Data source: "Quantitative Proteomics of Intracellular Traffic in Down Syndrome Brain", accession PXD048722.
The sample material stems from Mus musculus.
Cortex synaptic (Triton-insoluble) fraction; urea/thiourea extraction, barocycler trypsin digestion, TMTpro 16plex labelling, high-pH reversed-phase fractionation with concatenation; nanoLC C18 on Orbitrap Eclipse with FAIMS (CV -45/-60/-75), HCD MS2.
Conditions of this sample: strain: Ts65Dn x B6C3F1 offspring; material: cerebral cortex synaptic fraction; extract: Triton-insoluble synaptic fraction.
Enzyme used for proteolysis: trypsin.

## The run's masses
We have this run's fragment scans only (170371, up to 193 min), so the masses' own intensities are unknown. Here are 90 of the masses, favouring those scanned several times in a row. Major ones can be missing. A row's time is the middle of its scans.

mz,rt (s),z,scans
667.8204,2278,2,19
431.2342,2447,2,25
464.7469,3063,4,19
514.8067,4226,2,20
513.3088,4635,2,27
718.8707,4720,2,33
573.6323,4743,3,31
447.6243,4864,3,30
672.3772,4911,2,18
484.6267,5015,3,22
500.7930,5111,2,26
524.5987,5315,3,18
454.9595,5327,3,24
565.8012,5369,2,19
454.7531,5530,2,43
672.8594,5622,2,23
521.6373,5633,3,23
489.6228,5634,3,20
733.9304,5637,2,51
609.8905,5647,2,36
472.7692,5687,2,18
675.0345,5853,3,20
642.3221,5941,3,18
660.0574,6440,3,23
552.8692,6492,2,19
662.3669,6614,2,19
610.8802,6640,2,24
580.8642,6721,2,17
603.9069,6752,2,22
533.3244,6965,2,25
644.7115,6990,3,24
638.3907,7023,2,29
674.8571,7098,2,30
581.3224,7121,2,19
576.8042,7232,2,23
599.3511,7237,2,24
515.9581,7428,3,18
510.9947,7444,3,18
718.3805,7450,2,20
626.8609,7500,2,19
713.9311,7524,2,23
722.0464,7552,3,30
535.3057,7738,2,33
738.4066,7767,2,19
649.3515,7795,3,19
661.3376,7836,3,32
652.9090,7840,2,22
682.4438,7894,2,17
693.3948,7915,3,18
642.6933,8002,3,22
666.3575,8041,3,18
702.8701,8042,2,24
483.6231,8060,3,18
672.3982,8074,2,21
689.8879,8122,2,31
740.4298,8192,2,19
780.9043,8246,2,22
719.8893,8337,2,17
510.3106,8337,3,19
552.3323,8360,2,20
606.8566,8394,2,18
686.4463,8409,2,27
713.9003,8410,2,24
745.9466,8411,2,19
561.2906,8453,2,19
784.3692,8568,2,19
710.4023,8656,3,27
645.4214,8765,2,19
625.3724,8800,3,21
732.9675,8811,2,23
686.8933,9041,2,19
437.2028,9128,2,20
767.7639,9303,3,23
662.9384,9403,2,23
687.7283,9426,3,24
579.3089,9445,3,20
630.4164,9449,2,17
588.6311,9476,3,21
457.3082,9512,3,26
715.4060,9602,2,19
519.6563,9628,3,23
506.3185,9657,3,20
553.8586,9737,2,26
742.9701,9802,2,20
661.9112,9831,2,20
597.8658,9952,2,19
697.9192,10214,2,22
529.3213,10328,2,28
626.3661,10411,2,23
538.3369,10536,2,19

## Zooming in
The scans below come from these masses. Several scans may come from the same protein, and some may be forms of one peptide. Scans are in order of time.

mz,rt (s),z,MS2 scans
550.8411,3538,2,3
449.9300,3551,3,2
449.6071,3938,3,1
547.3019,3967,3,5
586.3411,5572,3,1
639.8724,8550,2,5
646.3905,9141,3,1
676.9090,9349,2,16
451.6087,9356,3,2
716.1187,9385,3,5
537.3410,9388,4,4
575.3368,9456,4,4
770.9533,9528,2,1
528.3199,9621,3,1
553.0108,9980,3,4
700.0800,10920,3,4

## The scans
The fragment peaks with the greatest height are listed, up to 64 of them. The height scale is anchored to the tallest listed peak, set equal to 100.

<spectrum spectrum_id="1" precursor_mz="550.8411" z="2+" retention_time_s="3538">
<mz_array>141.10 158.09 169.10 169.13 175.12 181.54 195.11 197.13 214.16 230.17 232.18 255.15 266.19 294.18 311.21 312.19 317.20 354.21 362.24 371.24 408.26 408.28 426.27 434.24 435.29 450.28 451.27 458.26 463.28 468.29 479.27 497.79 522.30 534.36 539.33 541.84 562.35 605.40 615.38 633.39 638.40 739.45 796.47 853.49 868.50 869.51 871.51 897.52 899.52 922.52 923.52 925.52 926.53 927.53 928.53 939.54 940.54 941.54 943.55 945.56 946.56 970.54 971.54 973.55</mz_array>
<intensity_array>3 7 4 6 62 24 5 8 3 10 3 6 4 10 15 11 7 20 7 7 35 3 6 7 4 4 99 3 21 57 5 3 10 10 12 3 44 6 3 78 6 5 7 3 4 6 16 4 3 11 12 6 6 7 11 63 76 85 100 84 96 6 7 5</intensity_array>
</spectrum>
Call: (tmtpro)-GTVAPPVR
Confidence: near certain
Identified fragments: 158.09 is y1-NH3; 175.12 is y1; 294.18 is int(PPV); 354.21 is y3-NH3; 362.24 is b1; 371.24 is y3; 435.29 is a2; 450.28 is y4-H2O; 451.27 is y4-NH3; 463.28 is b2; 468.29 is y4; 522.30 is y5-NH3; 534.36 is a3; 539.33 is y5; 541.84 is precursor-H2O²⁺; 562.35 is b3; 605.40 is a4; 615.38 is b4-H2O; 633.39 is b4; 638.40 is y6; 739.45 is y7

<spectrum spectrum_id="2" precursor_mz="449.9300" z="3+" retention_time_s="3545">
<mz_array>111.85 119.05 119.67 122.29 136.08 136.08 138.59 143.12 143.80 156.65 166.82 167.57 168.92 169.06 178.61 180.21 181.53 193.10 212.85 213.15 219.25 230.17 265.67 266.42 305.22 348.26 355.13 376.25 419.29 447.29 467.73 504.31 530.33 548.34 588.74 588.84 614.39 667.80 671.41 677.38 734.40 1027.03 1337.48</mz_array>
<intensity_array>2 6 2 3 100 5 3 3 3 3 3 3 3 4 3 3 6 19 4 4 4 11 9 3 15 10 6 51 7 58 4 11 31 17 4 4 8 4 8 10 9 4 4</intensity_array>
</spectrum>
Call: (tmtpro)-AATEGYK(tmtpro)
Confidence: very likely
Identified fragments: 136.08 is imm Y; 305.22 is intact tag; 348.26 is a1; 376.25 is b1; 419.29 is a2; 447.29 is b2; 530.33 is b3-H2O; 548.34 is b3; 614.39 is y2; 671.41 is y3; 677.38 is b4; 734.40 is b5

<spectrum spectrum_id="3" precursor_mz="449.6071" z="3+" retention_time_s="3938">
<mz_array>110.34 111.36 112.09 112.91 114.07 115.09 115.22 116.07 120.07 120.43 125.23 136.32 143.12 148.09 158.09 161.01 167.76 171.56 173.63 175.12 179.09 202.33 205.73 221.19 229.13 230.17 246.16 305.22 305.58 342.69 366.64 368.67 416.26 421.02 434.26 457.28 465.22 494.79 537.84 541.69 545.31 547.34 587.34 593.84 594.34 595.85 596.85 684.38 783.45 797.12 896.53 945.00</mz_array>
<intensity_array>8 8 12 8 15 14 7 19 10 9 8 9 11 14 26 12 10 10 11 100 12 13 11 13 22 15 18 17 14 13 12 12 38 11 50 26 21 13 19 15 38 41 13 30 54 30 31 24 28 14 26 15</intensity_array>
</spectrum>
Call: (tmtpro)-ELVREGIAR
Confidence: near certain
Identified fragments: 112.09 is imm R-NH3; 158.09 is y1-NH3; 175.12 is y1; 229.13 is y2-NH3; 246.16 is y2; 305.22 is intact tag; 342.69 is y6-NH3²⁺; 416.26 is y4; 434.26 is b1; 457.28 is y8²⁺; 494.79 is b6²⁺; 545.31 is y5; 547.34 is b2; 684.38 is y6-NH3; 783.45 is y7-NH3; 896.53 is y8-NH3

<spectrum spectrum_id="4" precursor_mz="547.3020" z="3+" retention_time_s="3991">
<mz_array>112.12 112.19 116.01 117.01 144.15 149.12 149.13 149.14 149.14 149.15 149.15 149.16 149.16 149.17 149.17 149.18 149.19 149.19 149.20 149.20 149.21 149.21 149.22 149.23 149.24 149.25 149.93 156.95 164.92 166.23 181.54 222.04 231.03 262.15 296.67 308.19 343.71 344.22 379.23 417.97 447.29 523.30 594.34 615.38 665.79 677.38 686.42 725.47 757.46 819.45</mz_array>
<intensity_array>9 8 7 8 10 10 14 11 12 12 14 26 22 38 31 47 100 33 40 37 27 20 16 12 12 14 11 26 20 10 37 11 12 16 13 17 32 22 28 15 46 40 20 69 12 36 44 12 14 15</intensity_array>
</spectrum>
Call: (tmtpro)-AAPAAAAAM(ox)APPGPR
Confidence: very likely
Identified fragments: 262.15 is y5²⁺; 447.29 is b2; 523.30 is y5; 594.34 is y6; 615.38 is b4; 677.38 is y7-CH4SO; 686.42 is b5; 757.46 is b6; 819.45 is y9-CH4SO

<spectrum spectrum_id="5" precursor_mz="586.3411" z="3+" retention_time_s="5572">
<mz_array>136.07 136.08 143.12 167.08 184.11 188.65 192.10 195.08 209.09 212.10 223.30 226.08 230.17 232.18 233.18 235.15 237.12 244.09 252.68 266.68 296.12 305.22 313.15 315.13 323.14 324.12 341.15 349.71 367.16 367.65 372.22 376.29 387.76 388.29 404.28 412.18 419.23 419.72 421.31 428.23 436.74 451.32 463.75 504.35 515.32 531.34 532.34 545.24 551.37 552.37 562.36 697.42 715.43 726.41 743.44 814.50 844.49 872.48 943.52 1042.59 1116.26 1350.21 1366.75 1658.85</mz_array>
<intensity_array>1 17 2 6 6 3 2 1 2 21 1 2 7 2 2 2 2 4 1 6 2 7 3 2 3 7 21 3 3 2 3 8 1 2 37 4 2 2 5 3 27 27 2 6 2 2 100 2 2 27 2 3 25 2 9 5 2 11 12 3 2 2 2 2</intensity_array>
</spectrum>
Call: (tmtpro)-VQPNEAVYTK(tmtpro)
Confidence: near certain
Identified fragments: 136.08 is imm Y; 184.11 is int(PN-CO); 212.10 is int(PN); 226.08 is int(NE-H2O); 244.09 is int(NE); 305.22 is intact tag; 315.13 is int(NEA); 323.14 is int(PNE-H2O); 341.15 is int(PNE); 376.29 is a1; 404.28 is b1; 412.18 is int(PNEA); 451.32 is y1; 504.35 is a2; 515.32 is b2-NH3; 532.34 is b2; 552.37 is y2; 697.42 is y3-H2O; 715.43 is y3; 726.41 is b4-NH3; 743.44 is b4; 814.50 is y4; 844.49 is a5; 872.48 is b5; 943.52 is b6; 1042.59 is b7

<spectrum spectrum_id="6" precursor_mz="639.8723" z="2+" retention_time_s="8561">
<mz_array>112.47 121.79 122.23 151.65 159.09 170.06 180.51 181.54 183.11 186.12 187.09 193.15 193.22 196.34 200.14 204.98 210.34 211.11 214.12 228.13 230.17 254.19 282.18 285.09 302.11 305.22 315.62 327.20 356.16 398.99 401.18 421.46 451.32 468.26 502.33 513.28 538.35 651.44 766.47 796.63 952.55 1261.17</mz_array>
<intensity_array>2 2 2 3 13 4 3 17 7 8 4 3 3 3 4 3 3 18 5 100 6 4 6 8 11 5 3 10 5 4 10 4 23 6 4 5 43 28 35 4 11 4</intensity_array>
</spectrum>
Call: LNVWDLSK(tmtpro)
Confidence: near certain
Identified fragments: 159.09 is imm W; 186.12 is int(NV-CO); 200.14 is a2; 211.11 is b2-NH3; 214.12 is int(NV); 228.13 is b2; 302.11 is int(WD); 305.22 is intact tag; 327.20 is b3; 401.18 is int(VWD); 451.32 is y1; 468.26 is y5-NH3²⁺; 513.28 is b4; 538.35 is y2; 651.44 is y3; 766.47 is y4; 952.55 is y5

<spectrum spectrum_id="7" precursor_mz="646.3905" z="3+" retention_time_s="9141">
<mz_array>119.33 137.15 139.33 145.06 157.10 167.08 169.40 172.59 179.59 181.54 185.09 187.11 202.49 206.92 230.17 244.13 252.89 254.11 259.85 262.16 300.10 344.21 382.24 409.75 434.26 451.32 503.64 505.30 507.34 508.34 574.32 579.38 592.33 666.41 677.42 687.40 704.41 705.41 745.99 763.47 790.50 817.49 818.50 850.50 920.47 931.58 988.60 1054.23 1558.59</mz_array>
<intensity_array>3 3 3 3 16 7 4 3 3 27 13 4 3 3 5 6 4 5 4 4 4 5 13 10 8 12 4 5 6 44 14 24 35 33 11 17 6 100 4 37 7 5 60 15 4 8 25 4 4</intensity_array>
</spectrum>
Call: (tmtpro)-EASLILGVSPSAGK(tmtpro)
Confidence: near certain
Identified fragments: 157.10 is int(GV); 167.08 is int(SP-H2O); 185.09 is int(SP); 187.11 is int(VS); 244.13 is int(GVS); 382.24 is y5²⁺; 434.26 is b1; 451.32 is y1; 505.30 is b2; 508.34 is y2; 574.32 is b3-H2O; 579.38 is y3; 592.33 is b3; 666.41 is y4; 677.42 is a4; 687.40 is b4-H2O; 705.41 is b4; 763.47 is y5; 790.50 is a5; 818.50 is b5; 850.50 is y6; 931.58 is b6; 988.60 is b7

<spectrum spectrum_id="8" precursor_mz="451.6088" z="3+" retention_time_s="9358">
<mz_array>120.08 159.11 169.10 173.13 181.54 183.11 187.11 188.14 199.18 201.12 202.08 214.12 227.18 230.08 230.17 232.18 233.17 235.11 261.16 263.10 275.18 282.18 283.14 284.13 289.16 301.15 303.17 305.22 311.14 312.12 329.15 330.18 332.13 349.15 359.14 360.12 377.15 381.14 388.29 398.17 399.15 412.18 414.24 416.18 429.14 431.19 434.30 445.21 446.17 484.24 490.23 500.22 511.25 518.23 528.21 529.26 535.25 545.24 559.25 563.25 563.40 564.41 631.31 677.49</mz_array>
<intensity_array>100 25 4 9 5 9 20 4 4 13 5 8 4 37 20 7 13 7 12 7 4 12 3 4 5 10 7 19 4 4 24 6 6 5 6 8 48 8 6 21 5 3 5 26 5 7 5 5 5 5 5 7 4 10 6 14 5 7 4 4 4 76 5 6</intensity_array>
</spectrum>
Call: ISVNDFIIK(tmtpro)
Confidence: near certain
Identified fragments: 120.08 is imm F; 173.13 is a2; 183.11 is b2-H2O; 201.12 is b2; 282.18 is b3-H2O; 283.14 is int(SVN-H2O); 301.15 is int(SVN); 305.22 is intact tag; 329.15 is int(VND); 377.15 is int(NDF); 414.24 is b4; 416.18 is int(SVND); 434.30 is y1-NH3; 490.23 is int(NDFI); 511.25 is b5-H2O; 529.26 is b5; 564.41 is y2; 677.49 is y3

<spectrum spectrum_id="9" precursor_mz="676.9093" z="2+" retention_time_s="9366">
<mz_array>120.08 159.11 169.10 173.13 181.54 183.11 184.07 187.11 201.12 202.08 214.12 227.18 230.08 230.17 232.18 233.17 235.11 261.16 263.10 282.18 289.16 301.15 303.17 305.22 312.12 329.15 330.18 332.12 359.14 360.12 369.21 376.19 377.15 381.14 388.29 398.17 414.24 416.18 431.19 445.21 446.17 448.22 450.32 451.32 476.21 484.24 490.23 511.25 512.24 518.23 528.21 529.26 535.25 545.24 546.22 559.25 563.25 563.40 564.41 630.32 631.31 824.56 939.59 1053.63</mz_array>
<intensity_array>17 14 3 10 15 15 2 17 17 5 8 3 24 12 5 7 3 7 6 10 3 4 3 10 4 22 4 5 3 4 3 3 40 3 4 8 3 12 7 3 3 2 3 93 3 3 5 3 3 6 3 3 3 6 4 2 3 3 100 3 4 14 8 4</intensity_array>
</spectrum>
Same neutral mass as scan 8, in a different charge state and at about the same time. The peaks in common include that scan's b2, b4, b5 and y2.
Call: ISVNDFIIK(tmtpro)
Confidence: near certain
Identified fragments: 120.08 is imm F; 159.11 is int(SV-CO); 169.10 is int(SV-H2O); 173.13 is a2; 183.11 is b2-H2O; 187.11 is int(SV); 201.12 is b2; 202.08 is int(ND-CO); 214.12 is int(VN); 227.18 is int(II); 230.08 is int(ND); 233.17 is int(FI-CO); 235.11 is int(DF-CO); 261.16 is int(FI); 263.10 is int(DF); 282.18 is b3-H2O; 301.15 is int(SVN); 305.22 is intact tag; 329.15 is int(VND); 376.19 is int(DFI); 377.15 is int(NDF); 414.24 is b4; 416.18 is int(SVND); 451.32 is y1; 476.21 is int(VNDF); 490.23 is int(NDFI); 511.25 is b5-H2O; 512.24 is b5-NH3; 529.26 is b5; 564.41 is y2; 824.56 is y4; 939.59 is y5; 1053.63 is y6

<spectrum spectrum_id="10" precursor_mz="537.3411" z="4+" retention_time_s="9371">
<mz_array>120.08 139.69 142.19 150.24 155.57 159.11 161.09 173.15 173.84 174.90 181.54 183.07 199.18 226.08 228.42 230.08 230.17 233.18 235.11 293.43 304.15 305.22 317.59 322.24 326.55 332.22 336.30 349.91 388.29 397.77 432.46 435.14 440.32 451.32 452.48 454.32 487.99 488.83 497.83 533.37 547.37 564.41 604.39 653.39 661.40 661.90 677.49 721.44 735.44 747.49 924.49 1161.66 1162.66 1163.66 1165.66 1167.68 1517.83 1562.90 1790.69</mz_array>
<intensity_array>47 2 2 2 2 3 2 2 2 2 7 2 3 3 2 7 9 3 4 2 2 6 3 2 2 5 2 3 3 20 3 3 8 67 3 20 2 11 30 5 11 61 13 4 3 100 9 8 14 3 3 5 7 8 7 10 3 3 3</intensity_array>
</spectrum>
Call: (tmtpro)-GK(tmtpro)ISVNDFIIK(tmtpro)
Confidence: near certain
Identified fragments: 120.08 is imm F; 230.08 is int(ND); 305.22 is intact tag; 397.77 is b2²⁺; 451.32 is y1; 454.32 is b3²⁺; 488.83 is b4-H2O²⁺; 497.83 is b4²⁺; 547.37 is b5²⁺; 564.41 is y2; 604.39 is b6²⁺; 653.39 is b7-NH3²⁺; 661.90 is b7²⁺; 677.49 is y3; 735.44 is b8²⁺

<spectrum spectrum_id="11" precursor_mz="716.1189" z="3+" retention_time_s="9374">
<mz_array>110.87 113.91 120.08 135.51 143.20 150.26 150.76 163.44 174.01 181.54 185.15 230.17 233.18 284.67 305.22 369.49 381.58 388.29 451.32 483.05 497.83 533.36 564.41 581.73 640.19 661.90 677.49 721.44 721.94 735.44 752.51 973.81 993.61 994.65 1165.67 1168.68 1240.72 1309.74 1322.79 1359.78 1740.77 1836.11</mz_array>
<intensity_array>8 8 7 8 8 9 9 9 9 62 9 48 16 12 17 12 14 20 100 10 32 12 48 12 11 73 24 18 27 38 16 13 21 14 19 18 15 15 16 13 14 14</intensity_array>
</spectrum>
The same neutral mass as scan 10, at another charge and at about the same time. Shared peaks include that scan's b4²⁺, b7²⁺, b8²⁺, y1, y2 and y3.
Call: (tmtpro)-GK(tmtpro)ISVNDFIIK(tmtpro)
Confidence: near certain
Identified fragments: 120.08 is imm F; 305.22 is intact tag; 451.32 is y1; 497.83 is b4²⁺; 564.41 is y2; 661.90 is b7²⁺; 677.49 is y3; 735.44 is b8²⁺; 994.65 is b4; 1322.79 is b7

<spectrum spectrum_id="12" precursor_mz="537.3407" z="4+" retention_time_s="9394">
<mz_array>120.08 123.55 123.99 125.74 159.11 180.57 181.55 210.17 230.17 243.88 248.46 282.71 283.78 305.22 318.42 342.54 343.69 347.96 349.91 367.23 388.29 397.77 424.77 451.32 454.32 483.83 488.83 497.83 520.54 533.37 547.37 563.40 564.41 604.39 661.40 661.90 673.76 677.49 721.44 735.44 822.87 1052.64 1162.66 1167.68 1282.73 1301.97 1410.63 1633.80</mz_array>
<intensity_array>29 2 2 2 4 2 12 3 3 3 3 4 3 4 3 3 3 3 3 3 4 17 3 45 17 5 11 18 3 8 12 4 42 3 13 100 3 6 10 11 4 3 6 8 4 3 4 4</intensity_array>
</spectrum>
Same neutral mass as scan 11, at another charge and at about the same time. Recurring here: that scan's b4²⁺, b7²⁺, b8²⁺, y1, y2 and y3.
Call: (tmtpro)-GK(tmtpro)ISVNDFIIK(tmtpro)
Confidence: near certain
Identified fragments: 120.08 is imm F; 282.71 is y2²⁺; 305.22 is intact tag; 397.77 is b2²⁺; 451.32 is y1; 454.32 is b3²⁺; 488.83 is b4-H2O²⁺; 497.83 is b4²⁺; 547.37 is b5²⁺; 564.41 is y2; 604.39 is b6²⁺; 661.90 is b7²⁺; 677.49 is y3; 735.44 is b8²⁺

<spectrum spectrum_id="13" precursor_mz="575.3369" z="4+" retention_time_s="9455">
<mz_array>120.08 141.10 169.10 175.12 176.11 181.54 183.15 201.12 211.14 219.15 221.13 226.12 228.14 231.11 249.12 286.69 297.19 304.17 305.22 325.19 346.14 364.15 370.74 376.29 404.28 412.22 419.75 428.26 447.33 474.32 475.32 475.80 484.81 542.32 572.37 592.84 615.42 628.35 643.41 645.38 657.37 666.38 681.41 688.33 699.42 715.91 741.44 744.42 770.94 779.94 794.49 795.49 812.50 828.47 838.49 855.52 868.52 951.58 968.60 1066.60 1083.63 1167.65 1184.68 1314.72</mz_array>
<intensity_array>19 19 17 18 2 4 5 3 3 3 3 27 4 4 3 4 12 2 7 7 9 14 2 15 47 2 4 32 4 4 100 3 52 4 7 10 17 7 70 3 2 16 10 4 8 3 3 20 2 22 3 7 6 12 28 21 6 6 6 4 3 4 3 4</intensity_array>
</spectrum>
Call: (tmtpro)-VAPAPAGVFTDIPISNIRR
Confidence: near certain
Identified fragments: 120.08 is imm F; 141.10 is int(AP-CO); 169.10 is int(AP); 175.12 is y1; 183.15 is int(IP-CO); 201.12 is int(IS); 211.14 is int(IP); 221.13 is int(FT-CO); 226.12 is int(PAG); 228.14 is int(NI); 231.11 is int(FT-H2O); 249.12 is int(FT); 304.17 is int(GVF); 305.22 is intact tag; 325.19 is int(PAGV); 346.14 is int(FTD-H2O); 364.15 is int(FTD); 376.29 is a1; 404.28 is b1; 412.22 is int(PISN); 419.75 is y7-NH3²⁺; 428.26 is y7²⁺; 447.33 is a2; 475.32 is b2; 475.80 is y8-H2O²⁺; 484.81 is y8²⁺; 542.32 is y9²⁺; 572.37 is b3; 592.84 is y10²⁺; 615.42 is a4; 628.35 is y5-NH3; 643.41 is b4; 645.38 is y5; 657.37 is y11-H2O²⁺; 666.38 is y11²⁺; 681.41 is int(PISNIR); 715.91 is y12²⁺; 741.44 is y6-NH3; 744.42 is y13²⁺; 770.94 is y14-H2O²⁺; 779.94 is y14²⁺; 828.47 is y15²⁺; 838.49 is y7-NH3; 855.52 is y7; 868.52 is b7; 951.58 is y8-NH3; 968.60 is y8; 1066.60 is y9-NH3; 1083.63 is y9; 1167.65 is y10-NH3; 1184.68 is y10; 1314.72 is y11-NH3

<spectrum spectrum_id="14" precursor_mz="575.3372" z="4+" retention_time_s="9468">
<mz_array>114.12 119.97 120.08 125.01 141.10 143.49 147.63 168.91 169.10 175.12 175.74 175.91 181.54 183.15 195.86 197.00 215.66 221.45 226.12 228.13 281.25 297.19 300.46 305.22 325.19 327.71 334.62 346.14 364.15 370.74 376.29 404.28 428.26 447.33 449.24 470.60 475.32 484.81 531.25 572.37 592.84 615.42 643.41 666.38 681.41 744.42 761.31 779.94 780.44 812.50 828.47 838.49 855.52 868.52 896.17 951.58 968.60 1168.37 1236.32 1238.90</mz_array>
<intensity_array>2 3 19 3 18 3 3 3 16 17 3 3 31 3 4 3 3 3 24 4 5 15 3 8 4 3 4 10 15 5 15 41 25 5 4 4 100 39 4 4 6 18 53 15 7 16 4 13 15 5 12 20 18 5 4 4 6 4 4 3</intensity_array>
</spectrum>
The same precursor as scan 13 and at about the same time. Shared peaks include scan 13's y7²⁺, y8, y8²⁺, y10²⁺, y11²⁺, y13²⁺, y14²⁺ and y15²⁺.
Call: (tmtpro)-VAPAPAGVFTDIPISNIRR
Confidence: near certain
Identified fragments: 120.08 is imm F; 141.10 is int(AP-CO); 169.10 is int(AP); 175.12 is y1; 226.12 is int(PAG); 228.13 is int(NI); 305.22 is intact tag; 325.19 is int(PAGV); 346.14 is int(FTD-H2O); 364.15 is int(FTD); 376.29 is a1; 404.28 is b1; 428.26 is y7²⁺; 447.33 is a2; 475.32 is b2; 484.81 is y8²⁺; 572.37 is b3; 592.84 is y10²⁺; 615.42 is a4; 643.41 is b4; 666.38 is y11²⁺; 681.41 is int(PISNIR); 744.42 is y13²⁺; 779.94 is y14²⁺; 780.44 is y14²⁺ iso1; 828.47 is y15²⁺; 838.49 is y7-NH3; 855.52 is y7; 868.52 is b7; 951.58 is y8-NH3; 968.60 is y8

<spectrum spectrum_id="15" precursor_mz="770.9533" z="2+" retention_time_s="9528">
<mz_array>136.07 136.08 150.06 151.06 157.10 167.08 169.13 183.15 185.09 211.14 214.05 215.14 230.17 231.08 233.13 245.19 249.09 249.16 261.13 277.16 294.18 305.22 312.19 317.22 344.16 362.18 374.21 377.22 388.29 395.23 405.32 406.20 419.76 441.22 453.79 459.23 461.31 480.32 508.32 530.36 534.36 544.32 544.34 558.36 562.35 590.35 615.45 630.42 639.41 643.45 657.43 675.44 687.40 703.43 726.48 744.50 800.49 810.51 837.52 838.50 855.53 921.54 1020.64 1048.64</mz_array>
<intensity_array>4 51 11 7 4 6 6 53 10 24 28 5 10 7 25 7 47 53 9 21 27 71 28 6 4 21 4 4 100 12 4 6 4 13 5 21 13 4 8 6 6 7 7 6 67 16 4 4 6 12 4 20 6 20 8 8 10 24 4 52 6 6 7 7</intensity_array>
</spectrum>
Call: YLEK(tmtpro)PITM(ox)LL
Confidence: toss-up
Identified fragments: 136.08 is imm Y; 245.19 is y2; 249.16 is a2; 277.16 is b2; 305.22 is intact tag; 374.21 is y3-H2O; 406.20 is b3; 639.41 is y6-CH4SO; 810.51 is a4; 838.50 is b4; 1020.64 is a6; 1048.64 is b6

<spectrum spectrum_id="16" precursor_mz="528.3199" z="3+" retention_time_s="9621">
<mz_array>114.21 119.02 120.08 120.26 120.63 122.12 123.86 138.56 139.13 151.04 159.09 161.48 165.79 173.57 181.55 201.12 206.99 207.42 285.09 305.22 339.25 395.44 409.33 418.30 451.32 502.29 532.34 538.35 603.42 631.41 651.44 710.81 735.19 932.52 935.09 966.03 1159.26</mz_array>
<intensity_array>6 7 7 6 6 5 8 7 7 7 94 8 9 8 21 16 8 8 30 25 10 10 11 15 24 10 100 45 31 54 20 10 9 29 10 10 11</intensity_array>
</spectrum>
Compared with scan 6, the neutral mass is about 304.21 Da heavier. Recurring here: that scan's y1, y2 and y3. Shifted by that mass: that scan's b2 to 532.34, b3 to 631.41.
Call: (tmtpro)-LNVWDLSK(tmtpro)
Confidence: near certain
Identified fragments: 159.09 is imm W; 201.12 is int(LS); 305.22 is intact tag; 418.30 is b1; 451.32 is y1; 532.34 is b2; 538.35 is y2; 603.42 is a3; 631.41 is b3; 651.44 is y3; 932.52 is b5

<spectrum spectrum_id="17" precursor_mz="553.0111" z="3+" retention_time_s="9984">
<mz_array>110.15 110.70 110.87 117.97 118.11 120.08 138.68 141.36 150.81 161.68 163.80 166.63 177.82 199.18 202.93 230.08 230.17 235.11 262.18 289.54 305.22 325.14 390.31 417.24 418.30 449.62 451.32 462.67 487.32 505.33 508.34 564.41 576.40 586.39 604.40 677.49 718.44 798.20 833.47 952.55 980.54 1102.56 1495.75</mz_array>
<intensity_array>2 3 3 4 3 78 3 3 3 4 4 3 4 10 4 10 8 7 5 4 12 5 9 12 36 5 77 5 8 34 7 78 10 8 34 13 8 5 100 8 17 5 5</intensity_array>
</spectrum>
Against scan 8, the neutral mass is about 304.21 Da heavier. Shared peaks include that scan's y2 and y3. Moved by the same mass: that scan's b2 to 505.33, b4 to 718.44, b5 to 833.47.
Call: (tmtpro)-ISVNDFIIK(tmtpro)
Confidence: near certain
Identified fragments: 120.08 is imm F; 230.08 is int(ND); 305.22 is intact tag; 390.31 is a1; 418.30 is b1; 451.32 is y1; 487.32 is b2-H2O; 505.33 is b2; 564.41 is y2; 576.40 is a3; 586.39 is b3-H2O; 604.40 is b3; 677.49 is y3; 718.44 is b4; 833.47 is b5; 952.55 is a6; 980.54 is b6

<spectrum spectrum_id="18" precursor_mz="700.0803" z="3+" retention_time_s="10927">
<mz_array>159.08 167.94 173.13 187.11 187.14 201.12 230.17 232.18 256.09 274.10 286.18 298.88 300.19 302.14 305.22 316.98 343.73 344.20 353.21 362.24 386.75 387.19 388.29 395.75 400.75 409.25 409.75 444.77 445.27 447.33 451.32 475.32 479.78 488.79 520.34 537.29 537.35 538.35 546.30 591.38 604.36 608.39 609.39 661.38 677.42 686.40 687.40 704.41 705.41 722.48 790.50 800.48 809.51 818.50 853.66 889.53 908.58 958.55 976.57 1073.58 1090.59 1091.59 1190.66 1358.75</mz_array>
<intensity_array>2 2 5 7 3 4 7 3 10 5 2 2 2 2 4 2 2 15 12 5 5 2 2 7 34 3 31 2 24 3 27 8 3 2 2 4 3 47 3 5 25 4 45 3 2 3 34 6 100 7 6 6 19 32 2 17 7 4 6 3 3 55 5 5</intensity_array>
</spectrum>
Call: (tmtpro)-GLETIASDVVSLASK(tmtpro)
Confidence: near certain
Identified fragments: 159.08 is int(AS); 173.13 is int(SL-CO); 187.11 is int(VS); 201.12 is int(SL); 256.09 is int(ASD-H2O); 274.10 is int(ASD); 286.18 is int(TIA); 300.19 is int(VSL); 302.14 is int(SDV); 305.22 is intact tag; 362.24 is b1; 387.19 is int(IASD); 447.33 is a2; 451.32 is y1; 475.32 is b2; 520.34 is y2-H2O; 538.35 is y2; 591.38 is y3-H2O; 604.36 is b3; 609.39 is y3; 677.42 is a4; 687.40 is b4-H2O; 705.41 is b4; 722.48 is y4; 790.50 is a5; 800.48 is b5-H2O; 809.51 is y5; 818.50 is b5; 889.53 is b6; 908.58 is y6; 958.55 is b7-H2O; 976.57 is b7; 1073.58 is b8-H2O; 1091.59 is b8; 1190.66 is b9; 1358.75 is b11-H2O

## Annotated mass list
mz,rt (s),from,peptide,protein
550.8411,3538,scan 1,(tmtpro)-GTVAPPVR,Asrgl1
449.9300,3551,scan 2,(tmtpro)-AATEGYK(tmtpro),Asrgl1
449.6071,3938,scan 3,(tmtpro)-ELVREGIAR,Asrgl1
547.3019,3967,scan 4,(tmtpro)-AAPAAAAAM(ox)APPGPR,Dlat
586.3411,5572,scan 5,(tmtpro)-VQPNEAVYTK(tmtpro),G6pdx
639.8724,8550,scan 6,LNVWDLSK(tmtpro),Rbbp4 (or a close relative)
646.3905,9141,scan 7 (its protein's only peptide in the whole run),(tmtpro)-EASLILGVSPSAGK(tmtpro),Dnajc15 (rests on one peptide)
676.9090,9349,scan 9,ISVNDFIIK(tmtpro),Dlat
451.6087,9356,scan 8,ISVNDFIIK(tmtpro),Dlat
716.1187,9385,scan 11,(tmtpro)-GK(tmtpro)ISVNDFIIK(tmtpro),Dlat
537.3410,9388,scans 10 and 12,(tmtpro)-GK(tmtpro)ISVNDFIIK(tmtpro),Dlat
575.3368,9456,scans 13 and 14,(tmtpro)-VAPAPAGVFTDIPISNIRR,Dlat
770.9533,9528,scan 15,YLEK(tmtpro)PITM(ox)LL (uncertain),"Dlat, if the peptide is right"
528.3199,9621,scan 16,(tmtpro)-LNVWDLSK(tmtpro),Rbbp4 (or a close relative)
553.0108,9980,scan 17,(tmtpro)-ISVNDFIIK(tmtpro),Dlat
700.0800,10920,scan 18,(tmtpro)-GLETIASDVVSLASK(tmtpro),Dlat

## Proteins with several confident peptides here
- Scans 1, 2 and 3: 3 peptides of Isoaspartyl peptidase/L-asparaginase (Asrgl1, Q8C0M9). These scans cover residues 6-13 and 38-53 of its 326 residues.
- Scans 4, 8, 9, 10, 11, 12, 13, 14, 17 and 18: 5 peptides of Dihydrolipoyllysine-residue acetyltransferase component of pyruvate dehydrogenase complex, mitochondrial (Dlat, Q8BMF4). These scans cover residues 392-425, 467-477 and 528-542 of its 642 residues. Scan 15 may belong here too.